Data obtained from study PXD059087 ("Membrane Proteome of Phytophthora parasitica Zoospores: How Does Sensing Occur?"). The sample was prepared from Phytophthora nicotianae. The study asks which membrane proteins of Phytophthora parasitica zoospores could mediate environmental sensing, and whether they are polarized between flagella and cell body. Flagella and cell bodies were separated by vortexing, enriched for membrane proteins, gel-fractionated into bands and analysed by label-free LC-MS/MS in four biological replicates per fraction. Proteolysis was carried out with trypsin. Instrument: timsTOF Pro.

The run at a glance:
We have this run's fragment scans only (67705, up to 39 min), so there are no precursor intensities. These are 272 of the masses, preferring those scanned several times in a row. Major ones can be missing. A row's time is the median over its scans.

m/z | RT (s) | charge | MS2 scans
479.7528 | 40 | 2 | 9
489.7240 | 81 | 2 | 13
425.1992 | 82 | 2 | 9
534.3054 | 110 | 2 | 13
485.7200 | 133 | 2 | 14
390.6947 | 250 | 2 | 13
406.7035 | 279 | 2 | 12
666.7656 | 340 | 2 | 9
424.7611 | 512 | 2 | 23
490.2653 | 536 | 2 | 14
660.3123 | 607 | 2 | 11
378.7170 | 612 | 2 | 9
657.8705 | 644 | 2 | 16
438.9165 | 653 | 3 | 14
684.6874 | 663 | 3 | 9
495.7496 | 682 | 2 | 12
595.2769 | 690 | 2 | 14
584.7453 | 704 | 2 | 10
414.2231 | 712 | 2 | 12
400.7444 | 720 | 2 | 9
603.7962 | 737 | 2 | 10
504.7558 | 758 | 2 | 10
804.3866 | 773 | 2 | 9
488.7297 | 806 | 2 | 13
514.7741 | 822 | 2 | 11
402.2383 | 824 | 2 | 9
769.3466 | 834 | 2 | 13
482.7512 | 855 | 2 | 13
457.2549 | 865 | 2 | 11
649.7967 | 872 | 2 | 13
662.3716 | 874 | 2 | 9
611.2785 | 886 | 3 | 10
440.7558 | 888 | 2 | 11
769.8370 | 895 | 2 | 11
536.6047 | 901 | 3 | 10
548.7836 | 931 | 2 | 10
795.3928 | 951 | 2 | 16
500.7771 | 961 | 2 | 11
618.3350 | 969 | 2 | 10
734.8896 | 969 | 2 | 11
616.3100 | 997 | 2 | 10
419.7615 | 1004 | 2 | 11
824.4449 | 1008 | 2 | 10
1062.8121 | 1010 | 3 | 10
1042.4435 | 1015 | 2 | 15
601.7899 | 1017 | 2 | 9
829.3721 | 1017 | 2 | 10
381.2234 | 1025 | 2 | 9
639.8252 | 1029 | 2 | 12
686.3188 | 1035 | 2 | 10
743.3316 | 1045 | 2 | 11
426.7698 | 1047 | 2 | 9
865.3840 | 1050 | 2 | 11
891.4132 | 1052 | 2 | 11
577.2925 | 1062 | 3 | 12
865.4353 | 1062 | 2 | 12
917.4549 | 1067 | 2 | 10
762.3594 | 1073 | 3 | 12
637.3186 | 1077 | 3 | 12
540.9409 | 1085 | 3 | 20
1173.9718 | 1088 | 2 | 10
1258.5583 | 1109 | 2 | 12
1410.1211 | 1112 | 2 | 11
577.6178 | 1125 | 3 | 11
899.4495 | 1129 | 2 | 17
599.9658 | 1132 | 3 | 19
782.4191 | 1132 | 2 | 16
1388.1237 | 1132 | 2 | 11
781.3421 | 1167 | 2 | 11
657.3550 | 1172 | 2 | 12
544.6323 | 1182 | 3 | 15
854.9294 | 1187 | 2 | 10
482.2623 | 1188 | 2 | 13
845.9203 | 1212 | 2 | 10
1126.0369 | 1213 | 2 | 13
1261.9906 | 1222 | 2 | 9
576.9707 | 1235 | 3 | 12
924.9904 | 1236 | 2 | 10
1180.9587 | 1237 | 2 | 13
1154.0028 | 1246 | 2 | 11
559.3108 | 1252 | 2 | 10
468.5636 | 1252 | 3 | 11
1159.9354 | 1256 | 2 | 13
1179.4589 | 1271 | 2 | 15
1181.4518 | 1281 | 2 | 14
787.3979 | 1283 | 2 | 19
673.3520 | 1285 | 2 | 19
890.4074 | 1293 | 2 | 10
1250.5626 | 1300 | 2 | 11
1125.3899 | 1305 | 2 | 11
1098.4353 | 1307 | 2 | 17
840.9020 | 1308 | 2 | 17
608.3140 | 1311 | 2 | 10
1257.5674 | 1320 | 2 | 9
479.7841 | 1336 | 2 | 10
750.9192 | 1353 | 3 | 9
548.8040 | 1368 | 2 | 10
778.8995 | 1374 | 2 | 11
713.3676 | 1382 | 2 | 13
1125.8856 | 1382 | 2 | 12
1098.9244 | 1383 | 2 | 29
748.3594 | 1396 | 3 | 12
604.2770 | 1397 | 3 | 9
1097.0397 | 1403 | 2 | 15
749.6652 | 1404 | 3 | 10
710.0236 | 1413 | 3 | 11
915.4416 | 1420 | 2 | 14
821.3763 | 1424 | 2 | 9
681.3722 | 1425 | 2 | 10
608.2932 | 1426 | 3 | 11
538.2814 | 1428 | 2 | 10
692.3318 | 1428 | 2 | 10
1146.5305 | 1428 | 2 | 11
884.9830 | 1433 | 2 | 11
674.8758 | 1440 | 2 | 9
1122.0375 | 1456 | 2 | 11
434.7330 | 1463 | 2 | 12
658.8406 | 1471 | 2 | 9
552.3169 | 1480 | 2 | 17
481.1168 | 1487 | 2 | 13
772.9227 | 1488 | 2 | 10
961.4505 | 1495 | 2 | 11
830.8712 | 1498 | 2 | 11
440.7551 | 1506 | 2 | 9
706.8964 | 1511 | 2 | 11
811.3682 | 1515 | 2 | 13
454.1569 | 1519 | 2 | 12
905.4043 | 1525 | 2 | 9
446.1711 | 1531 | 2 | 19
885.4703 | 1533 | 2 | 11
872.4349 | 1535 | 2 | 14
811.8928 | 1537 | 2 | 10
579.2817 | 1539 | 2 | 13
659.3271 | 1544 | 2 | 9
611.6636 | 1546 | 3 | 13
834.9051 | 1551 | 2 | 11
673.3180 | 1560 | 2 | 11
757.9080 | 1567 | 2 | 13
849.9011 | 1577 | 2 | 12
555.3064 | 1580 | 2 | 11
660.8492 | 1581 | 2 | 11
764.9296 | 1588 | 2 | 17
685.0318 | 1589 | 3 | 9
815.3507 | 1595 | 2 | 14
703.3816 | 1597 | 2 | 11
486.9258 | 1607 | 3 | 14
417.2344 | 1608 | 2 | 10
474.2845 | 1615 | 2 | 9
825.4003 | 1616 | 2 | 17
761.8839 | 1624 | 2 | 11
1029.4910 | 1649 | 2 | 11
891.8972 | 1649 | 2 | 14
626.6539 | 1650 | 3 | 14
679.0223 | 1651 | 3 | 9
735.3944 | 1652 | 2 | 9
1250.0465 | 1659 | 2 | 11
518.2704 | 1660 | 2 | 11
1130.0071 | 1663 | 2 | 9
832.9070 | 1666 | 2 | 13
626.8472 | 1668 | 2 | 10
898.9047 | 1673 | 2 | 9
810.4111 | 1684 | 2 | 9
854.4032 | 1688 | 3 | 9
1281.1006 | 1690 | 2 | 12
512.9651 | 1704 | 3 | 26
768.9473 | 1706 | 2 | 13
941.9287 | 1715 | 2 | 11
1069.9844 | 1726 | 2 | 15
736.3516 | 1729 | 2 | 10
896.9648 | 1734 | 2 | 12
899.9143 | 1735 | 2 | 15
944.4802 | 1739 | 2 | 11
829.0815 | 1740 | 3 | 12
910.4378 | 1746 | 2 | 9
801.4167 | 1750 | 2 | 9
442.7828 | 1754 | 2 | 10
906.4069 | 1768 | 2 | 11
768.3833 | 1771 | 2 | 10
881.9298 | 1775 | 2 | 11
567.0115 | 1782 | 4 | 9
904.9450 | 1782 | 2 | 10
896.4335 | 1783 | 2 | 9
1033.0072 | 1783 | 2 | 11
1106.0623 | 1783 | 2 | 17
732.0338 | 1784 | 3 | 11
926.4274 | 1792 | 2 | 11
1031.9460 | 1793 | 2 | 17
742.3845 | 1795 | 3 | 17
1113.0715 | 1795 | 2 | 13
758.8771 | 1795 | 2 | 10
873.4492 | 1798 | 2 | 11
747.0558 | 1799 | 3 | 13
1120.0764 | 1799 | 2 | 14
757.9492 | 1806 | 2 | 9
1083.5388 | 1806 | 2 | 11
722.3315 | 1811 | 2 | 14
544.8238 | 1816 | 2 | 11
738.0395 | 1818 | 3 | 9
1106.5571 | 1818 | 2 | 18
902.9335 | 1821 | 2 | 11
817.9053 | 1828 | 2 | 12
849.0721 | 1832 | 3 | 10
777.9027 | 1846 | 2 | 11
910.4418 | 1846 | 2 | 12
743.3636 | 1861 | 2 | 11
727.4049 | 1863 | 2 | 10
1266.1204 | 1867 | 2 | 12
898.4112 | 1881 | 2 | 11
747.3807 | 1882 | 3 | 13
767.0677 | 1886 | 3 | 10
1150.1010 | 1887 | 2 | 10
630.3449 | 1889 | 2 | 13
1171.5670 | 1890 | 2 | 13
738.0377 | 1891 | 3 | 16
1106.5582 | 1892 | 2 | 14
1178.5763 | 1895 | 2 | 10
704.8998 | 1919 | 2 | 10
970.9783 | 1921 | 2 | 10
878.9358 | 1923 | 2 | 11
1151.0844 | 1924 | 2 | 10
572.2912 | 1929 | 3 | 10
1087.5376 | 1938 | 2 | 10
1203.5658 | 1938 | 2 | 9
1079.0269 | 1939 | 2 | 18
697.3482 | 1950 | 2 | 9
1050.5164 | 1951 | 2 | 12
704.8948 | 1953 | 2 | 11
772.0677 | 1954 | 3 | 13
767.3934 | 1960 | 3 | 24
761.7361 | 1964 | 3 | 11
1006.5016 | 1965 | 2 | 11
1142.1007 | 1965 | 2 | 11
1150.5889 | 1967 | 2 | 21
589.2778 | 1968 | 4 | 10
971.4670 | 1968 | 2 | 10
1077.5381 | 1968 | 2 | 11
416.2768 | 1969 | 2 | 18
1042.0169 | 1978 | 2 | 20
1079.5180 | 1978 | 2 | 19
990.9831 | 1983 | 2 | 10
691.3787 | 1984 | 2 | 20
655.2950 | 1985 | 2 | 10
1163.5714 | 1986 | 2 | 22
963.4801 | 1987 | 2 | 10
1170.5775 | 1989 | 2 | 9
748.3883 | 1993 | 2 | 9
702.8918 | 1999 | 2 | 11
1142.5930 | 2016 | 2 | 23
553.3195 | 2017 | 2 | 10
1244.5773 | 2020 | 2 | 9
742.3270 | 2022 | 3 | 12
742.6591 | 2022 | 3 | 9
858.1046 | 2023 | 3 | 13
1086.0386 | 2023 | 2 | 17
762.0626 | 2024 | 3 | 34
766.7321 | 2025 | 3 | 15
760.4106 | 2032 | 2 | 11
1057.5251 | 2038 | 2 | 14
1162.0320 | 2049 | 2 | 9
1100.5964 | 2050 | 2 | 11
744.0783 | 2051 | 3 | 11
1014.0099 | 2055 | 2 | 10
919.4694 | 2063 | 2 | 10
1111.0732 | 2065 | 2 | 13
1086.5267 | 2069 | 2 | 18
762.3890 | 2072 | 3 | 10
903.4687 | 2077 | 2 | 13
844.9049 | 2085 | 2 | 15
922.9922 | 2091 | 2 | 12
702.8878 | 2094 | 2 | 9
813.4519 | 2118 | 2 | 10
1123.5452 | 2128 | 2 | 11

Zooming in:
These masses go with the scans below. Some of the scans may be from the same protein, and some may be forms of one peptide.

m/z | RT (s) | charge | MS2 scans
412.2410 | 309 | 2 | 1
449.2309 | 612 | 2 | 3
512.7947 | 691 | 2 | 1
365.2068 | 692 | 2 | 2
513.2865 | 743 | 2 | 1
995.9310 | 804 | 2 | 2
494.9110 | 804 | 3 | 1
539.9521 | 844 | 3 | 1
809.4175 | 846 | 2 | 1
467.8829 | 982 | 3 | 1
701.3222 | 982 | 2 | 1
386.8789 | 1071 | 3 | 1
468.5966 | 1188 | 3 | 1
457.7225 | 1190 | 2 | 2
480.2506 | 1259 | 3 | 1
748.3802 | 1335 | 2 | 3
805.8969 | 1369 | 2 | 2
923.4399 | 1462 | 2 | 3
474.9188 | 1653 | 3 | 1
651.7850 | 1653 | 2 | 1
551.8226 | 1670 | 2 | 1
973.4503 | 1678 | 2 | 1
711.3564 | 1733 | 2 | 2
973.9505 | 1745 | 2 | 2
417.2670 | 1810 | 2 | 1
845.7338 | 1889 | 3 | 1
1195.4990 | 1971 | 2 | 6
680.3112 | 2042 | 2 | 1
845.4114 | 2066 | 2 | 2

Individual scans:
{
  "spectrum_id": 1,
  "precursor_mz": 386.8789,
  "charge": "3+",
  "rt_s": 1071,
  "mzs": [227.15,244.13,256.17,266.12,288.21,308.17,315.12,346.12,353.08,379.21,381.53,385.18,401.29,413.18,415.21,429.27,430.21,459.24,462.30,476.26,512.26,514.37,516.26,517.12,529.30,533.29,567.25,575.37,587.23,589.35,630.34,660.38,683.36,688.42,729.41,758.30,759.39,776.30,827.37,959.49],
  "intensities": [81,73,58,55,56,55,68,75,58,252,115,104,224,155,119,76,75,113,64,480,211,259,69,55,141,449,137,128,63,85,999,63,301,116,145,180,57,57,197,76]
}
Assigned peaks: 379.21 [y3] | 476.26 [y4] | 533.29 [y5] | 630.34 [y6] | 729.41 [y7] | 430.21 [b3] | 683.36 [b6] | 459.24 [y4-NH3] | 516.26 [y5-NH3] | 413.18 [b3-NH3] | 512.26 [b4-NH3]
Putative peptide: WDKVPGPGFR - 90%

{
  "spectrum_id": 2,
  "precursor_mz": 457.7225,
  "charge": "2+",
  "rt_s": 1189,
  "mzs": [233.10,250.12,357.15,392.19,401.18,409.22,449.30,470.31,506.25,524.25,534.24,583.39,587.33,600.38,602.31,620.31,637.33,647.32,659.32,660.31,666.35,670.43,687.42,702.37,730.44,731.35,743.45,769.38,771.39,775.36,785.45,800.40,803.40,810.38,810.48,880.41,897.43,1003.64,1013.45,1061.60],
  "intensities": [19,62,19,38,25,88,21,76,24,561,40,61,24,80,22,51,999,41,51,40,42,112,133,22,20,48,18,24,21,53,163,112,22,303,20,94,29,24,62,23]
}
Assigned peaks: 409.22 [y3] | 524.25 [y4] | 637.33 [y5] | 800.40 [y6] | 392.19 [y3-NH3] | 620.31 [y5-NH3] | 250.12 [a2]
Putative peptide: NYIDSFR - 85%

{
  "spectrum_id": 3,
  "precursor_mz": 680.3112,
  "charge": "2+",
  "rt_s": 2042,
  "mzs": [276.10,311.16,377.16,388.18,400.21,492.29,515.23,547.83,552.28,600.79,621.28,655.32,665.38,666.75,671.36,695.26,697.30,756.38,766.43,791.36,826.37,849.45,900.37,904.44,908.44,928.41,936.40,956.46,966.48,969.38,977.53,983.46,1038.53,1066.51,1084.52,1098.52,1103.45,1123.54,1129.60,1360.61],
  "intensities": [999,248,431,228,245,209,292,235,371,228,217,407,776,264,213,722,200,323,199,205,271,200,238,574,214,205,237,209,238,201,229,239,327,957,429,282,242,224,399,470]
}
Assigned peaks: 276.10 [y2] | 377.16 [y3] | 695.26 [y6] | 936.40 [y8] | 552.28 [b4] | 665.38 [b5] | 983.46 [b8] | 1084.52 [b9] | 1066.51 [b9-H2O]
Putative peptide: YFIQLC[+57.0215]GTTPC[+57.0215] - 99%

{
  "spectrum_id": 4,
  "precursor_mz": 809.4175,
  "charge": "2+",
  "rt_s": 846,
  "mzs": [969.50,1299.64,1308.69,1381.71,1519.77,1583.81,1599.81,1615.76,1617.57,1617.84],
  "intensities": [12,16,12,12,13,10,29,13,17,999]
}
Assigned peaks: 969.50 [y7] | 1381.71 [y11] | 1308.69 [b11] | 1617.84 [p]
Putative peptide: VHAILDRYPENYK - 90%

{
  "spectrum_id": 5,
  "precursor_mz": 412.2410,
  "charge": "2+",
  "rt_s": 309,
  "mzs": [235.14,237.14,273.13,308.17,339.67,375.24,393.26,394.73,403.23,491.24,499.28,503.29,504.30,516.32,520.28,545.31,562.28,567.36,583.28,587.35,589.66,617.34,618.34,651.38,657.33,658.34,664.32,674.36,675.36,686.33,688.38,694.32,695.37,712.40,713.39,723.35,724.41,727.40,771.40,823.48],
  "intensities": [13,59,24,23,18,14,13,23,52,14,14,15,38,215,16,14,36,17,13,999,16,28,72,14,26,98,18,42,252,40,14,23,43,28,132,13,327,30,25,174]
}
Assigned peaks: 403.23 [y3] | 516.32 [y4] | 587.35 [y5] | 724.41 [y6] | 308.17 [b3] | 823.48 [p]
Putative peptide: VHAILDR - 45%

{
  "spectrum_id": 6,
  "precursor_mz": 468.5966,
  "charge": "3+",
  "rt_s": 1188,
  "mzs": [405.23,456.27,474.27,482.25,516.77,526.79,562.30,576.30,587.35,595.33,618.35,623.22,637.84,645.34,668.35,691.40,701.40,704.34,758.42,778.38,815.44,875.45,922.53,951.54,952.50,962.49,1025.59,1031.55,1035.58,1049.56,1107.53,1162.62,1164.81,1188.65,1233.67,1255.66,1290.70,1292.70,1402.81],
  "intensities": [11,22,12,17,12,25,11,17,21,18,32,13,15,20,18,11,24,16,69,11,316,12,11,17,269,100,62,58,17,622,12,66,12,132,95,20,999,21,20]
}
Assigned peaks: 474.27 [y4] | 587.35 [y5] | 701.40 [y7] | 758.42 [y8] | 815.44 [y9] | 952.50 [y10] | 1049.56 [y11] | 1233.67 [y13] | 1290.70 [y14] | 1031.55 [y11-H2O] | 516.77 [y11-NH3 2+]
Putative peptide: LGALPHGGGGIGLER - 99%

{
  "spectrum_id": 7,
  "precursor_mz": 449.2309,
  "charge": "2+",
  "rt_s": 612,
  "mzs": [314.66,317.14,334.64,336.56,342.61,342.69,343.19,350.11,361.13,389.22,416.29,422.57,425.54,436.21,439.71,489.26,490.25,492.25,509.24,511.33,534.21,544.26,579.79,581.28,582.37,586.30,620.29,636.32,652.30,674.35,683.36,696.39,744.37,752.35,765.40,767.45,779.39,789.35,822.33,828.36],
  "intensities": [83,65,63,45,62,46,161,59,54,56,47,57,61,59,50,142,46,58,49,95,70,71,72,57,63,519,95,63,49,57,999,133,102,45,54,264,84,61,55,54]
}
Assigned peaks: 489.26 [y4] | 586.30 [y5] | 683.36 [y6] | 765.40 [y7-NH3]
Putative peptide: DVPPPMNK - 65%

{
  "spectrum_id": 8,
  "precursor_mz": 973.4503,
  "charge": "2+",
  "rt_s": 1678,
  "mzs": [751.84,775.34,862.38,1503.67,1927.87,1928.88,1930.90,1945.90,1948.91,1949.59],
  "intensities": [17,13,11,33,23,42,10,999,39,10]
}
Assigned peaks: 775.34 [y7] | 862.38 [y8] | 751.84 [y14 2+] | 1945.90 [p]
Putative peptide: WGSLPMNGQLSC[+57.0215]EGPQGK - 60%

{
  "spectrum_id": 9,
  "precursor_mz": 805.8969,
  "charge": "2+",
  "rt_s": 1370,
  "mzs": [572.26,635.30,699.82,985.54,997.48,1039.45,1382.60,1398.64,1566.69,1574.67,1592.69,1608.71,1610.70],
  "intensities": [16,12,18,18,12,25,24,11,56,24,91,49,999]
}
Assigned peaks: 997.48 [y9] | 1398.64 [y14] | 699.82 [y14 2+]
Putative peptide: LVGGASESGANC[+57.0215]FTLK - 60%

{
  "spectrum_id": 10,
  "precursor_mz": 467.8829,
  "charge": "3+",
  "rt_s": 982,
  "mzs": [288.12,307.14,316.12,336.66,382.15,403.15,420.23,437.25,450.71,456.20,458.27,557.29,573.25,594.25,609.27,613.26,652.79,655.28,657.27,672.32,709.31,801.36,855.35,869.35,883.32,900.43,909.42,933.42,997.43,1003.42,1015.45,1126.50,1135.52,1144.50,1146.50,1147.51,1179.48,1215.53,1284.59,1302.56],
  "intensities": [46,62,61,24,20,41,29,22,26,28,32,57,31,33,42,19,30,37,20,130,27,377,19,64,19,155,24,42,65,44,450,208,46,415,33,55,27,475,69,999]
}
Assigned peaks: 307.14 [y2] | 420.23 [y3] | 557.29 [y4] | 672.32 [y5] | 336.66 [y5 2+] | 801.36 [y6] | 900.43 [y7] | 450.71 [y7 2+] | 1015.45 [y8] | 1144.50 [y9] | 1215.53 [y10] | 1302.56 [y11] | 655.28 [y5-NH3] | 997.43 [y8-H2O] | 1126.50 [y9-H2O] | 288.12 [int SAE] | 403.15 [int SAED]
Putative peptide: VSAEDVEDHIC[+57.0215]K - 99%

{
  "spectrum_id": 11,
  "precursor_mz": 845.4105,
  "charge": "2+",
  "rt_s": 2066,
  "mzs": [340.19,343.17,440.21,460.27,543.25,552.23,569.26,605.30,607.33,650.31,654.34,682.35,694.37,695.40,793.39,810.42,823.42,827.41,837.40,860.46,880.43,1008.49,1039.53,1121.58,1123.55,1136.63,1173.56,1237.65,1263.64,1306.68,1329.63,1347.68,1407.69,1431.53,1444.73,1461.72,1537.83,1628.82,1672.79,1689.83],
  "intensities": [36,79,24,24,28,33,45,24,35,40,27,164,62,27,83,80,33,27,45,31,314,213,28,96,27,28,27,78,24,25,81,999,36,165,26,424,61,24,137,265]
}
Assigned peaks: 460.27 [y3] | 607.33 [y4] | 694.37 [y5] | 823.42 [y6] | 880.43 [y7] | 1008.49 [y8] | 1121.58 [y9] | 1347.68 [y11] | 1461.72 [y12] | 343.17 [b3] | 440.21 [b4] | 569.26 [b5] | 682.35 [b6] | 552.23 [b5-NH3] | 793.39 [b7-NH3] | 1689.83 [p] | 340.19 [int PEL]
Putative peptide: DLNPELQGESFWVR - 90%

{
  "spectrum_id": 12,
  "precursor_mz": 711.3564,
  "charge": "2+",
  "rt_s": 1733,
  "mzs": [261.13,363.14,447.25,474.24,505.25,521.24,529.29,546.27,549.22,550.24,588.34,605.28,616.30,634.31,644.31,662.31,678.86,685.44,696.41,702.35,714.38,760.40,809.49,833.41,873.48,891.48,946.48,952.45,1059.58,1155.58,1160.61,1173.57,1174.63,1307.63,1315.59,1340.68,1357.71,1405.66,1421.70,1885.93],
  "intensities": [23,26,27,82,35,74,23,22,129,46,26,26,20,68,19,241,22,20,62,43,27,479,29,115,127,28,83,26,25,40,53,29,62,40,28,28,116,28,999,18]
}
Assigned peaks: 760.40 [y7] | 873.48 [y8] | 1059.58 [y9] | 363.14 [b4] | 549.22 [b5] | 662.31 [b6] | 696.41 [y7-CH4SO] | 809.49 [y8-CH4SO] | 634.31 [a6] | 702.35 [p-H2O 2+] | 1421.70 [p]
Putative peptide: [-17.0265]-QHGGWLPLAAM[+15.9949]NK - 90%

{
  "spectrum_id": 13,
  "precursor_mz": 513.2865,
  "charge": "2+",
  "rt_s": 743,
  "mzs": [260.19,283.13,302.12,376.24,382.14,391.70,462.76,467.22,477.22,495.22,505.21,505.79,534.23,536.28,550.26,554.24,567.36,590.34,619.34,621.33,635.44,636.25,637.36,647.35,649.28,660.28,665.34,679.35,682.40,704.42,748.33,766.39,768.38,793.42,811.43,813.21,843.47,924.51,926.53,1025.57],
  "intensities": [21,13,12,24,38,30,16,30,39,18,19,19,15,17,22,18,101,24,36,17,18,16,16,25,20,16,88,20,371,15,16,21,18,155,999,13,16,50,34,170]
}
Assigned peaks: 260.19 [y2] | 567.36 [y5] | 682.40 [y6] | 811.43 [y7] | 924.51 [y8] | 462.76 [y8 2+] | 766.39 [b7] | 793.42 [y7-H2O] | 1025.57 [p] | 382.14 [int EN[+0.9840]H] | 495.22 [int IEN[+0.9840]H]
Putative peptide: TIEN[+0.9840]HLGIK - 95%

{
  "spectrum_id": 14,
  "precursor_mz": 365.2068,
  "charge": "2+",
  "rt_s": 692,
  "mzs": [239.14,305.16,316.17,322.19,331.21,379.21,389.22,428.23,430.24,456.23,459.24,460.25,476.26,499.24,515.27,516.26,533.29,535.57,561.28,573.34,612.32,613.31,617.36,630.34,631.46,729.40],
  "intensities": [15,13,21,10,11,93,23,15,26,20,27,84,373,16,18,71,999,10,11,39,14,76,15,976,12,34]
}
Compared with scan 1, the neutral mass is about 429.22 Da lighter. Shared peaks include that scan's y3, y4, y5 and y6.
Assigned peaks: 322.19 [y2] | 379.21 [y3] | 476.26 [y4] | 533.29 [y5] | 630.34 [y6] | 305.16 [y2-NH3] | 459.24 [y4-NH3] | 516.26 [y5-NH3] | 613.31 [y6-NH3] | 456.23 [int PGPGF]
Putative peptide: VPGPGFR - 99%

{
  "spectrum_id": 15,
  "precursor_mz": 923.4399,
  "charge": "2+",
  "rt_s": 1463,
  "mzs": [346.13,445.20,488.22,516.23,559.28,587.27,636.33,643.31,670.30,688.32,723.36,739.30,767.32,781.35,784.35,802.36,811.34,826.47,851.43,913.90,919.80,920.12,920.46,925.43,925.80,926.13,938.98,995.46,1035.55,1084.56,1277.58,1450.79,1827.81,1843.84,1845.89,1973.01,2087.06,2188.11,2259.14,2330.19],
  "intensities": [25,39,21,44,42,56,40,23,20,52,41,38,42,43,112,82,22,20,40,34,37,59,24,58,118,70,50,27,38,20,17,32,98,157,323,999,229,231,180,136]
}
Assigned peaks: 636.33 [y5] | 723.36 [y6] | 851.43 [y7] | 1035.55 [y9] | 811.34 [b7] | 995.46 [b9]
Putative peptide: YFDQDAALAQSPQTYK - 90%

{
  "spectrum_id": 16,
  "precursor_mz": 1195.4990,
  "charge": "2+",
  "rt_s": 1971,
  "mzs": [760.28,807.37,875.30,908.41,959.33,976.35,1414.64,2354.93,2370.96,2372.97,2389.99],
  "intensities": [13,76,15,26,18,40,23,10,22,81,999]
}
Assigned peaks: 807.37 [y6] | 908.41 [y7] | 1414.64 [y11] | 760.28 [b7] | 875.30 [b8] | 976.35 [b9] | 959.33 [b9-NH3] | 2389.99 [p]
Putative peptide: DTEDNNADTPFDFTPENYER - 90%

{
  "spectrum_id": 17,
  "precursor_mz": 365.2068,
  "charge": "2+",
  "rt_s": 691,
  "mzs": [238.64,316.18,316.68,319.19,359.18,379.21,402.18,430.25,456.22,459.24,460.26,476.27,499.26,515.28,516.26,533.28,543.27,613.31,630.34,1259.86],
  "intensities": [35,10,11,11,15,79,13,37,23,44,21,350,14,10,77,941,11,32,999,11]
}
The same precursor as scan 14 and at about the same time. The peaks in common include that scan's y3, y4, y5 and y6.
Assigned peaks: 379.21 [y3] | 476.27 [y4] | 238.64 [y4 2+] | 533.28 [y5] | 630.34 [y6] | 459.24 [y4-NH3] | 516.26 [y5-NH3] | 613.31 [y6-NH3] | 359.18 [int GPGF]
Putative peptide: VPGPGFR - 99%

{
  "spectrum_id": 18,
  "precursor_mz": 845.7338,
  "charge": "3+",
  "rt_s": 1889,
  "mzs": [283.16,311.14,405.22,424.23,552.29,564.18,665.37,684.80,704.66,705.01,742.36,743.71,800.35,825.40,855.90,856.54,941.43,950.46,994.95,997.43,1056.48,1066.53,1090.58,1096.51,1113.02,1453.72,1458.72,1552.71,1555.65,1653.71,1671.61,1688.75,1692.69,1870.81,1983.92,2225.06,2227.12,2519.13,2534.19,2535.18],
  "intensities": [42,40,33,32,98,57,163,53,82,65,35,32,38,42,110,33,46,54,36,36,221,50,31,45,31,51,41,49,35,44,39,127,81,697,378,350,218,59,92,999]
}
Relative to scan 3, the neutral mass is about 1175.57 Da heavier. Recurring here: that scan's b4 and b5. Moved by the same mass: scan 3's y3 to 1552.71 (y13 here), y6 to 1870.81 (y16 here).
Assigned peaks: 950.46 [y8] | 1552.71 [y13] | 855.90 [y15 2+] | 1870.81 [y16] | 1983.92 [y17] | 1056.48 [y18 2+] | 704.66 [y18 3+] | 2225.06 [y19] | 1113.02 [y19 2+] | 742.36 [y19 3+] | 311.14 [b2] | 552.29 [b4] | 665.37 [b5] | 825.40 [b6] | 2535.18 [p]
Putative peptide: YFIQLC[+57.0215]GTTPC[+57.0215]MIC[+57.0215]GSEEIKK - 90%

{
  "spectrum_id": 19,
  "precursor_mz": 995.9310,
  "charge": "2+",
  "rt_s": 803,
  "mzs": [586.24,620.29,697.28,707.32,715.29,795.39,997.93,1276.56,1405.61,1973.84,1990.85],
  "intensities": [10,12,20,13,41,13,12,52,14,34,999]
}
Assigned peaks: 620.29 [y5] | 707.32 [y6] | 1276.56 [y11] | 1405.61 [y12] | 586.24 [b6] | 715.29 [b7] | 697.28 [b7-H2O] | 1990.85 [p]
Putative peptide: EAGAEQEPEDDLSTENEK - 60%

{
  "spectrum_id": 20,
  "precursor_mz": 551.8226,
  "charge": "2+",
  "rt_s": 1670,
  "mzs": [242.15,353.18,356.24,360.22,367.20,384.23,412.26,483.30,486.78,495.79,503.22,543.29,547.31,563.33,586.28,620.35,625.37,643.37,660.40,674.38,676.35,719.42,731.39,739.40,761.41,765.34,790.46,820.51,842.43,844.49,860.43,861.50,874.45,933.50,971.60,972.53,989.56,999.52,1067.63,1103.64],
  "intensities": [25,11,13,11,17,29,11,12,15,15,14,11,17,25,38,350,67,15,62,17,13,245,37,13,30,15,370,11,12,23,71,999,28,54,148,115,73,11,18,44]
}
Assigned peaks: 563.33 [y4] | 620.35 [y5] | 719.42 [y6] | 360.22 [y6 2+] | 790.46 [y7] | 861.50 [y8] | 989.56 [y9] | 242.15 [b2] | 384.23 [b4] | 483.30 [b5] | 972.53 [y9-NH3] | 367.20 [b4-NH3]
Putative peptide: IQAAVGQLFR - 99%

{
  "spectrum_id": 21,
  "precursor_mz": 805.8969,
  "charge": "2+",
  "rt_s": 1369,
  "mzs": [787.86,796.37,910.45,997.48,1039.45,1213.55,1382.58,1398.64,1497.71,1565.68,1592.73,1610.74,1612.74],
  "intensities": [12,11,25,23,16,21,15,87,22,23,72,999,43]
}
Assigned peaks: 910.45 [y8] | 997.48 [y9] | 1213.55 [y11] | 1398.64 [y14] | 1497.71 [y15]
Putative peptide: LVGGASESGANC[+57.0215]FTLK - 90%

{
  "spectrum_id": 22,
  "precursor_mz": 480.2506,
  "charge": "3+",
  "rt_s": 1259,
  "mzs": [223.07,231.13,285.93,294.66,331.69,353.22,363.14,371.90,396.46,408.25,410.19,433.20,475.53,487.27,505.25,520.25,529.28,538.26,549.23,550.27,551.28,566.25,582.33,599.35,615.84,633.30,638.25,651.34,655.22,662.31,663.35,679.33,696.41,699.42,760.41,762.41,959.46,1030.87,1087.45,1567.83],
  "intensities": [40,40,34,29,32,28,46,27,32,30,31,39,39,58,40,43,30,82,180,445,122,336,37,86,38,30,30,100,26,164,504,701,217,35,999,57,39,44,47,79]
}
Compared with scan 12, the neutral mass is about 17.03 Da heavier. Recurring here: scan 12's y7. Moved by the same mass: that scan's b5 to 566.25, b6 to 679.33.
Assigned peaks: 550.27 [y5] | 663.35 [y6] | 760.41 [y7] | 566.25 [b5] | 679.33 [b6] | 599.35 [y6-CH4SO] | 696.41 [y7-CH4SO] | 363.14 [b4-NH3] | 549.23 [b5-NH3] | 662.31 [b6-NH3] | 538.26 [a5] | 353.22 [int PLAA]
Putative peptide: QHGGWLPLAAM[+15.9949]NK - 90%

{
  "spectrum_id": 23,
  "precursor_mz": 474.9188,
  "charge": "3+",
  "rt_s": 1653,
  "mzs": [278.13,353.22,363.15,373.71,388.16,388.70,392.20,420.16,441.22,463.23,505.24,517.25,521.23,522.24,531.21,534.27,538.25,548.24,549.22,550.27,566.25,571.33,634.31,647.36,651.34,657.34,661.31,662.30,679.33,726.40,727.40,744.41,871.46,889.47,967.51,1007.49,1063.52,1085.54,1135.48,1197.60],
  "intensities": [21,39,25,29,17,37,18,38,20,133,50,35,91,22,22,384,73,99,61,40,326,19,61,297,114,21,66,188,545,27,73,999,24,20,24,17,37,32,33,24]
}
Against scan 22, this peptide measures about 16.00 Da lighter. Shared peaks include that scan's b5 and b6. Moved by the same mass: scan 22's y5 to 534.27, y6 to 647.36, y7 to 744.41.
Assigned peaks: 463.23 [y4] | 534.27 [y5] | 647.36 [y6] | 744.41 [y7] | 566.25 [b5] | 679.33 [b6] | 388.70 [b7 2+] | 889.47 [b8] | 517.25 [y5-NH3] | 548.24 [b5-H2O] | 549.22 [b5-NH3] | 662.30 [b6-NH3] | 871.46 [b8-H2O] | 538.25 [a5] | 651.34 [a6] | 353.22 [int PLAA] | 388.16 [int AAMN]
Putative peptide: QHGGWLPLAAMNK - 90%

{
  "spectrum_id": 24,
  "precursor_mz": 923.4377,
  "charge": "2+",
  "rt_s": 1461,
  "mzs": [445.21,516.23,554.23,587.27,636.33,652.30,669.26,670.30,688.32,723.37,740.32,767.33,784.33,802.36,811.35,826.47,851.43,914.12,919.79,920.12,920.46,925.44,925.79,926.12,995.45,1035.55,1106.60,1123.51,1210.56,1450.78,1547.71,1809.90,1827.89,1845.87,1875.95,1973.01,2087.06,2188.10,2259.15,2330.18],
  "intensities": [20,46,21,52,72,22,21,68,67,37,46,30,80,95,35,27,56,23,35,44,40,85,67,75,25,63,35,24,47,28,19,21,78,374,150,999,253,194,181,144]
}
Same precursor as scan 15 and at about the same time. Recurring here: scan 15's b9, y5, y6, y7 and y9.
Assigned peaks: 636.33 [y5] | 723.37 [y6] | 851.43 [y7] | 1035.55 [y9] | 1106.60 [y10] | 554.23 [b4] | 669.26 [b5] | 995.45 [b9] | 1123.51 [b10] | 1845.87 [p]
Putative peptide: YFDQDAALAQSPQTYK - 90%

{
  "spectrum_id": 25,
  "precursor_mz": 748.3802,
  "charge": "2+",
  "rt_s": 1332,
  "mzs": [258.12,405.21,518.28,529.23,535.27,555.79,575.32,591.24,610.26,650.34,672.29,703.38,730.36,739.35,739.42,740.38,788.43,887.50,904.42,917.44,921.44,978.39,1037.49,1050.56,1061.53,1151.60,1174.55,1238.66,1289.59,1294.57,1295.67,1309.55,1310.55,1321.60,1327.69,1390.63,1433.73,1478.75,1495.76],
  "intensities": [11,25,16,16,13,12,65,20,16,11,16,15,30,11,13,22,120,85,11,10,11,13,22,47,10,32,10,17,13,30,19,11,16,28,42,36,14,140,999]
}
Assigned peaks: 405.21 [y3] | 518.28 [y4] | 575.32 [y5] | 788.43 [y7] | 887.50 [y8] | 1050.56 [y9] | 1151.60 [y10] | 1238.66 [y11] | 1295.67 [y12] | 921.44 [b9] | 591.24 [b6-H2O] | 904.42 [b9-NH3]
Putative peptide: AEGSTYVNVGLETR - 99%

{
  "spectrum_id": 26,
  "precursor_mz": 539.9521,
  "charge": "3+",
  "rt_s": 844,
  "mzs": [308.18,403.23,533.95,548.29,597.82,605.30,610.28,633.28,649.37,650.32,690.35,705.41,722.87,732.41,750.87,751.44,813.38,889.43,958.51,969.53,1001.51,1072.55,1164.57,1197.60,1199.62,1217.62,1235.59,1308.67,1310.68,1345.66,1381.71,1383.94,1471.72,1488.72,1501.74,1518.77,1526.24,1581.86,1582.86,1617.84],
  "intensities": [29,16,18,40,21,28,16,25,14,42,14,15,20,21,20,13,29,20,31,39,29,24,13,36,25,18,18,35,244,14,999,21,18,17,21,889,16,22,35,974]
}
Assigned peaks: 650.32 [y5] | 813.38 [y6] | 1197.60 [y9] | 1310.68 [y10] | 1381.71 [y11] | 1518.77 [y12] | 308.18 [b3] | 649.37 [b6] | 403.23 [b7 2+] | 597.82 [b10 2+] | 1308.67 [b11] | 1471.72 [b12] | 633.28 [y5-NH3] | 1501.74 [y12-NH3] | 533.95 [p-H2O 3+] | 1617.84 [p] | 548.29 [int LDRY]
Putative peptide: VHAILDRYPENYK - 99%

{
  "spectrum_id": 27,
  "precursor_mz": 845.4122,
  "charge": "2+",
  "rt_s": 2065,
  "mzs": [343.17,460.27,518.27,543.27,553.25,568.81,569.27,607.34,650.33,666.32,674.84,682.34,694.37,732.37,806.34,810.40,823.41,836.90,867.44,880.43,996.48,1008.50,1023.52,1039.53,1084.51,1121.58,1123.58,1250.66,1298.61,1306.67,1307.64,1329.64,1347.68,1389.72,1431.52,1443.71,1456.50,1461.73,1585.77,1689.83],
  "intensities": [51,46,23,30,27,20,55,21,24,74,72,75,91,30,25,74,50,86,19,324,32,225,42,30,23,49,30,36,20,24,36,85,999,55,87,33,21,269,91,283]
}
The same precursor as scan 11 and at about the same time. The peaks in common include that scan's y4, y5, y6, y7, y8, y9, y11 and y12.
Assigned peaks: 460.27 [y3] | 607.34 [y4] | 694.37 [y5] | 823.41 [y6] | 880.43 [y7] | 1008.50 [y8] | 1121.58 [y9] | 1347.68 [y11] | 1461.73 [y12] | 343.17 [b3] | 682.34 [b6] | 810.40 [b7] | 867.44 [b8] | 996.48 [b9] | 1329.64 [y11-H2O] | 1443.71 [y12-H2O] | 836.90 [p-NH3 2+] | 1689.83 [p]
Putative peptide: DLNPELQGESFWVR - 99%

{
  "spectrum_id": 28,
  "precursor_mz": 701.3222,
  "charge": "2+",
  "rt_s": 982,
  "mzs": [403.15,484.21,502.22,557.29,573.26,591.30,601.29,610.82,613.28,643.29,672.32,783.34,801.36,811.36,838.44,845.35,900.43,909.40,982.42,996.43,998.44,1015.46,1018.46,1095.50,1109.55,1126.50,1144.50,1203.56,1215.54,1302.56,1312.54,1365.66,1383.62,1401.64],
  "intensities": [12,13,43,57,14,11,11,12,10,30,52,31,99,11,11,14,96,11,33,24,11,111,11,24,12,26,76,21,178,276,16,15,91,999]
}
The same neutral mass as scan 10, in a different charge state and at about the same time. Shared peaks include that scan's y4, y5, y6, y7, y8, y9, y10 and y11.
Assigned peaks: 557.29 [y4] | 672.32 [y5] | 801.36 [y6] | 900.43 [y7] | 1015.46 [y8] | 1144.50 [y9] | 1215.54 [y10] | 1302.56 [y11] | 502.22 [b5] | 601.29 [b6] | 845.35 [b8] | 982.42 [b9] | 1095.50 [b10] | 783.34 [y6-H2O] | 998.44 [y8-NH3] | 1126.50 [y9-H2O] | 484.21 [b5-H2O] | 1401.64 [p] | 403.15 [int SAED]
Putative peptide: VSAEDVEDHIC[+57.0215]K - 99%

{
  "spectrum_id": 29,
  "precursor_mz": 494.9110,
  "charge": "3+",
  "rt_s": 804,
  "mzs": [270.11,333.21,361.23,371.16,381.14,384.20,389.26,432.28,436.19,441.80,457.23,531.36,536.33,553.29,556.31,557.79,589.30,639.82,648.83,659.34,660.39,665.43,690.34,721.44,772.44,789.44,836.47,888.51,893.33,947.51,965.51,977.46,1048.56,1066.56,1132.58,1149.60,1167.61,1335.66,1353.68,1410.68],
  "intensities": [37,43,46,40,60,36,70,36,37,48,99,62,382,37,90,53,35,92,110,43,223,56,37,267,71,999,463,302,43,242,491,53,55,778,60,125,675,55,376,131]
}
Assigned peaks: 389.26 [y3] | 536.33 [y4] | 721.44 [y6] | 361.23 [y6 2+] | 836.47 [y7] | 965.51 [y8] | 1066.56 [y9] | 1167.61 [y10] | 648.83 [y11 2+] | 1353.68 [y12] | 947.51 [y8-H2O] | 1048.56 [y9-H2O] | 1149.60 [y10-H2O] | 639.82 [y11-H2O 2+] | 1335.66 [y12-H2O]
Putative peptide: EGETTEDGKFTLR - 99%

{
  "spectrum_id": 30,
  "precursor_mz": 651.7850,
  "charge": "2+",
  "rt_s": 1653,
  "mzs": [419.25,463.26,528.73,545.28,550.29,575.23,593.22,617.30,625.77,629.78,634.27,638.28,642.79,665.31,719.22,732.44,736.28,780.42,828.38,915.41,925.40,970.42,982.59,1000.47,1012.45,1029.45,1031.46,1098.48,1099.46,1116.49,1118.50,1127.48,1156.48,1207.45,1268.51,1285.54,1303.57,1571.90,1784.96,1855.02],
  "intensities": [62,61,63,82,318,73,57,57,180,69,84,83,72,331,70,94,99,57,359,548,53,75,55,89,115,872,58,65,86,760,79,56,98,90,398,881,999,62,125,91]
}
Assigned peaks: 419.25 [y3] | 550.29 [y4] | 665.31 [y5] | 828.38 [y6] | 915.41 [y7] | 1029.45 [y8] | 1116.49 [y9] | 1012.45 [y8-NH3] | 1098.48 [y9-H2O] | 1099.46 [y9-NH3] | 736.28 [b6-NH3] | 642.79 [p-H2O 2+]
Putative peptide: WSNSYDMMIR - 99%

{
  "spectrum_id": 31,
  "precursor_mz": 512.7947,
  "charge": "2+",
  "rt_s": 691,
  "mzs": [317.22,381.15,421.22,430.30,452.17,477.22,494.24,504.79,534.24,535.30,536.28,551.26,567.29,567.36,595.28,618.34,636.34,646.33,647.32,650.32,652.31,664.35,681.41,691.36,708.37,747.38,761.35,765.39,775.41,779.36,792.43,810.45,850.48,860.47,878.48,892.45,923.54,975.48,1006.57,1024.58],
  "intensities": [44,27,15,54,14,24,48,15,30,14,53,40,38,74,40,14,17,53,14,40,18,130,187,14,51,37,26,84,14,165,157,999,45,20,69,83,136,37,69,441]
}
Compared with scan 13, the neutral mass is about 0.98 Da lighter. Shared peaks include that scan's y5. Shifted by that mass: that scan's b7 to 765.39, y6 to 681.41, y7 to 810.45, y8 to 923.54.
Assigned peaks: 317.22 [y3] | 430.30 [y4] | 567.36 [y5] | 681.41 [y6] | 810.45 [y7] | 923.54 [y8] | 595.28 [b5] | 708.37 [b6] | 765.39 [b7] | 878.48 [b8] | 747.38 [b7-H2O] | 860.47 [b8-H2O] | 567.29 [a5] | 850.48 [a8] | 1024.58 [p] | 381.15 [int ENH] | 494.24 [int IENH]
Putative peptide: TIENHLGIK - 99%

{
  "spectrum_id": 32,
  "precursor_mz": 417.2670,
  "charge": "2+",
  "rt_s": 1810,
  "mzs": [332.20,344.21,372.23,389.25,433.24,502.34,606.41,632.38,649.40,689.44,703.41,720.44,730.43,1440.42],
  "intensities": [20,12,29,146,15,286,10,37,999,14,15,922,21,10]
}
Assigned peaks: 389.25 [y3] | 502.34 [y4] | 649.40 [y5] | 720.44 [y6] | 332.20 [b3] | 372.23 [y3-NH3] | 632.38 [y5-NH3] | 703.41 [y6-NH3] | 433.24 [int AFIT]
Putative peptide: IAFITLR - 99%

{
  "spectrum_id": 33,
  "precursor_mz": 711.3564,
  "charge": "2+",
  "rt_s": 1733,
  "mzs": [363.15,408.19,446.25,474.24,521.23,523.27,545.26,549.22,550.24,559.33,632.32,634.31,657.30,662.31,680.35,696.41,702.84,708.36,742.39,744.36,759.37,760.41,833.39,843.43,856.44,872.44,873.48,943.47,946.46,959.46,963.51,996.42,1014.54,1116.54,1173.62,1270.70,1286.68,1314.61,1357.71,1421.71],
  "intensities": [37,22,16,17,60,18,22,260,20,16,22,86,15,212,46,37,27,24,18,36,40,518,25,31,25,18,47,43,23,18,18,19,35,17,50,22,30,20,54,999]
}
The same precursor as scan 12 and at about the same time. The peaks in common include that scan's b5, b6, y7 and y8.
Assigned peaks: 408.19 [y3] | 760.41 [y7] | 873.48 [y8] | 1173.62 [y11] | 549.22 [b5] | 662.31 [b6] | 759.37 [b7] | 872.44 [b8] | 943.47 [b9] | 696.41 [y7-CH4SO] | 521.23 [a5] | 634.31 [a6] | 702.84 [p-NH3 2+] | 1421.71 [p]
Putative peptide: [-17.0265]-QHGGWLPLAAM[+15.9949]NK - 99%

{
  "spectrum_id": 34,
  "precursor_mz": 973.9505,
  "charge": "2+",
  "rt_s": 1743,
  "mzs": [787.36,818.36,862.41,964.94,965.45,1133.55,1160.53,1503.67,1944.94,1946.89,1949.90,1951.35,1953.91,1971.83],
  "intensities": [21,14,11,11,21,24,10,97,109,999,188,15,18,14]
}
Assigned peaks: 1160.53 [y11] | 1503.67 [y14] | 787.36 [b7] | 964.94 [p-H2O 2+] | 1946.89 [p]
Putative peptide: WGSLPMN[+0.9840]GQLSC[+57.0215]EGPQGK - 50%

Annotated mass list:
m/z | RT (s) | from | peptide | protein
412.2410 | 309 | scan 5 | VHAILDR (only a guess) | NADH dehydrogenase [ubiquinone] flavoprotein 2, mitochondrial (W2N6B8), if the peptide is right
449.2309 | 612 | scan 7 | DVPPPMNK (uncertain) | NADH dehydrogenase [ubiquinone] flavoprotein 2, mitochondrial (W2N6B8), if the peptide is right
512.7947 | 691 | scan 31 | TIENHLGIK | NADH dehydrogenase [ubiquinone] flavoprotein 2, mitochondrial (W2N6B8)
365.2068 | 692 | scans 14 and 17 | VPGPGFR | NADH dehydrogenase [ubiquinone] flavoprotein 2, mitochondrial (W2N6B8)
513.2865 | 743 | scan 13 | TIEN[+0.9840]HLGIK | NADH dehydrogenase [ubiquinone] flavoprotein 2, mitochondrial (W2N6B8)
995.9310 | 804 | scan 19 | EAGAEQEPEDDLSTENEK (uncertain) | aspartate--tRNA ligase (A0A0W8CID8), if the peptide is right
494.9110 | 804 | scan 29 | EGETTEDGKFTLR | NADH dehydrogenase [ubiquinone] flavoprotein 2, mitochondrial (W2N6B8)
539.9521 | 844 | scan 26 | VHAILDRYPENYK | NADH dehydrogenase [ubiquinone] flavoprotein 2, mitochondrial (W2N6B8)
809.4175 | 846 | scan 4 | VHAILDRYPENYK | NADH dehydrogenase [ubiquinone] flavoprotein 2, mitochondrial (W2N6B8)
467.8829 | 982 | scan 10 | VSAEDVEDHIC[+57.0215]K | 40S ribosomal protein S13 (W2JFA8)
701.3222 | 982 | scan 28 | VSAEDVEDHIC[+57.0215]K | 40S ribosomal protein S13 (W2JFA8)
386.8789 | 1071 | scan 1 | WDKVPGPGFR | NADH dehydrogenase [ubiquinone] flavoprotein 2, mitochondrial (W2N6B8)
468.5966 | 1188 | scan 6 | LGALPHGGGGIGLER | aspartate--tRNA ligase (A0A0W8CID8)
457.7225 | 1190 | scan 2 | NYIDSFR | aspartate--tRNA ligase (A0A0W8CID8)
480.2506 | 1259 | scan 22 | QHGGWLPLAAM[+15.9949]NK | NADH dehydrogenase [ubiquinone] flavoprotein 2, mitochondrial (W2N6B8)
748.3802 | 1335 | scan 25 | AEGSTYVNVGLETR | aspartate--tRNA ligase (A0A0W8CID8)
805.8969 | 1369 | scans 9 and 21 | LVGGASESGANC[+57.0215]FTLK | aspartate--tRNA ligase (A0A0W8CID8)
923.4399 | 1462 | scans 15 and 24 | YFDQDAALAQSPQTYK | aspartate--tRNA ligase (A0A0W8CID8)
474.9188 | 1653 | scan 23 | QHGGWLPLAAMNK | NADH dehydrogenase [ubiquinone] flavoprotein 2, mitochondrial (W2N6B8)
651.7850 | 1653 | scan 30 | WSNSYDMMIR | aspartate--tRNA ligase (A0A0W8CID8)
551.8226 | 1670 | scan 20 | IQAAVGQLFR | aspartate--tRNA ligase (A0A0W8CID8)
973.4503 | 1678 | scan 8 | WGSLPMNGQLSC[+57.0215]EGPQGK (uncertain) | NADH dehydrogenase [ubiquinone] flavoprotein 2, mitochondrial (W2N6B8), if the peptide is right
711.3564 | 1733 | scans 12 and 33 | [-17.0265]-QHGGWLPLAAM[+15.9949]NK | NADH dehydrogenase [ubiquinone] flavoprotein 2, mitochondrial (W2N6B8)
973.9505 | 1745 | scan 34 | WGSLPMN[+0.9840]GQLSC[+57.0215]EGPQGK (uncertain) | NADH dehydrogenase [ubiquinone] flavoprotein 2, mitochondrial (W2N6B8), if the peptide is right
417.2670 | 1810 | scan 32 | IAFITLR | aspartate--tRNA ligase (A0A0W8CID8)
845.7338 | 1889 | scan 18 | YFIQLC[+57.0215]GTTPC[+57.0215]MIC[+57.0215]GSEEIKK | NADH dehydrogenase [ubiquinone] flavoprotein 2, mitochondrial (W2N6B8)
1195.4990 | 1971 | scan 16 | DTEDNNADTPFDFTPENYER | NADH dehydrogenase [ubiquinone] flavoprotein 2, mitochondrial (W2N6B8)
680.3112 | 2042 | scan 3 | YFIQLC[+57.0215]GTTPC[+57.0215] | NADH dehydrogenase [ubiquinone] flavoprotein 2, mitochondrial (W2N6B8)
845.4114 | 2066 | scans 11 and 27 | DLNPELQGESFWVR | aspartate--tRNA ligase (A0A0W8CID8)

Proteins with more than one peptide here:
- Scans 1, 3, 4, 12, 13, 14, 16, 17, 18, 22, 23, 26, 29, 31 and 33: 9 peptides of NADH dehydrogenase [ubiquinone] flavoprotein 2, mitochondrial (L914_10642, W2N6B8). These scans cover residues 41-73, 87-99, 129-171 and 240-249 of its 271 residues. Scans 5, 7, 8 and 34 may belong here too.
- Scans 2, 6, 11, 15, 20, 21, 24, 25, 27, 30 and 32: 9 peptides of aspartate--tRNA ligase (AM587_10009664, A0A0W8CID8). These scans cover residues 60-73, 85-91, 178-191, 210-219, 235-266, 425-434 and 467-488 of its 514 residues. Scans 9 and 19 may belong here too.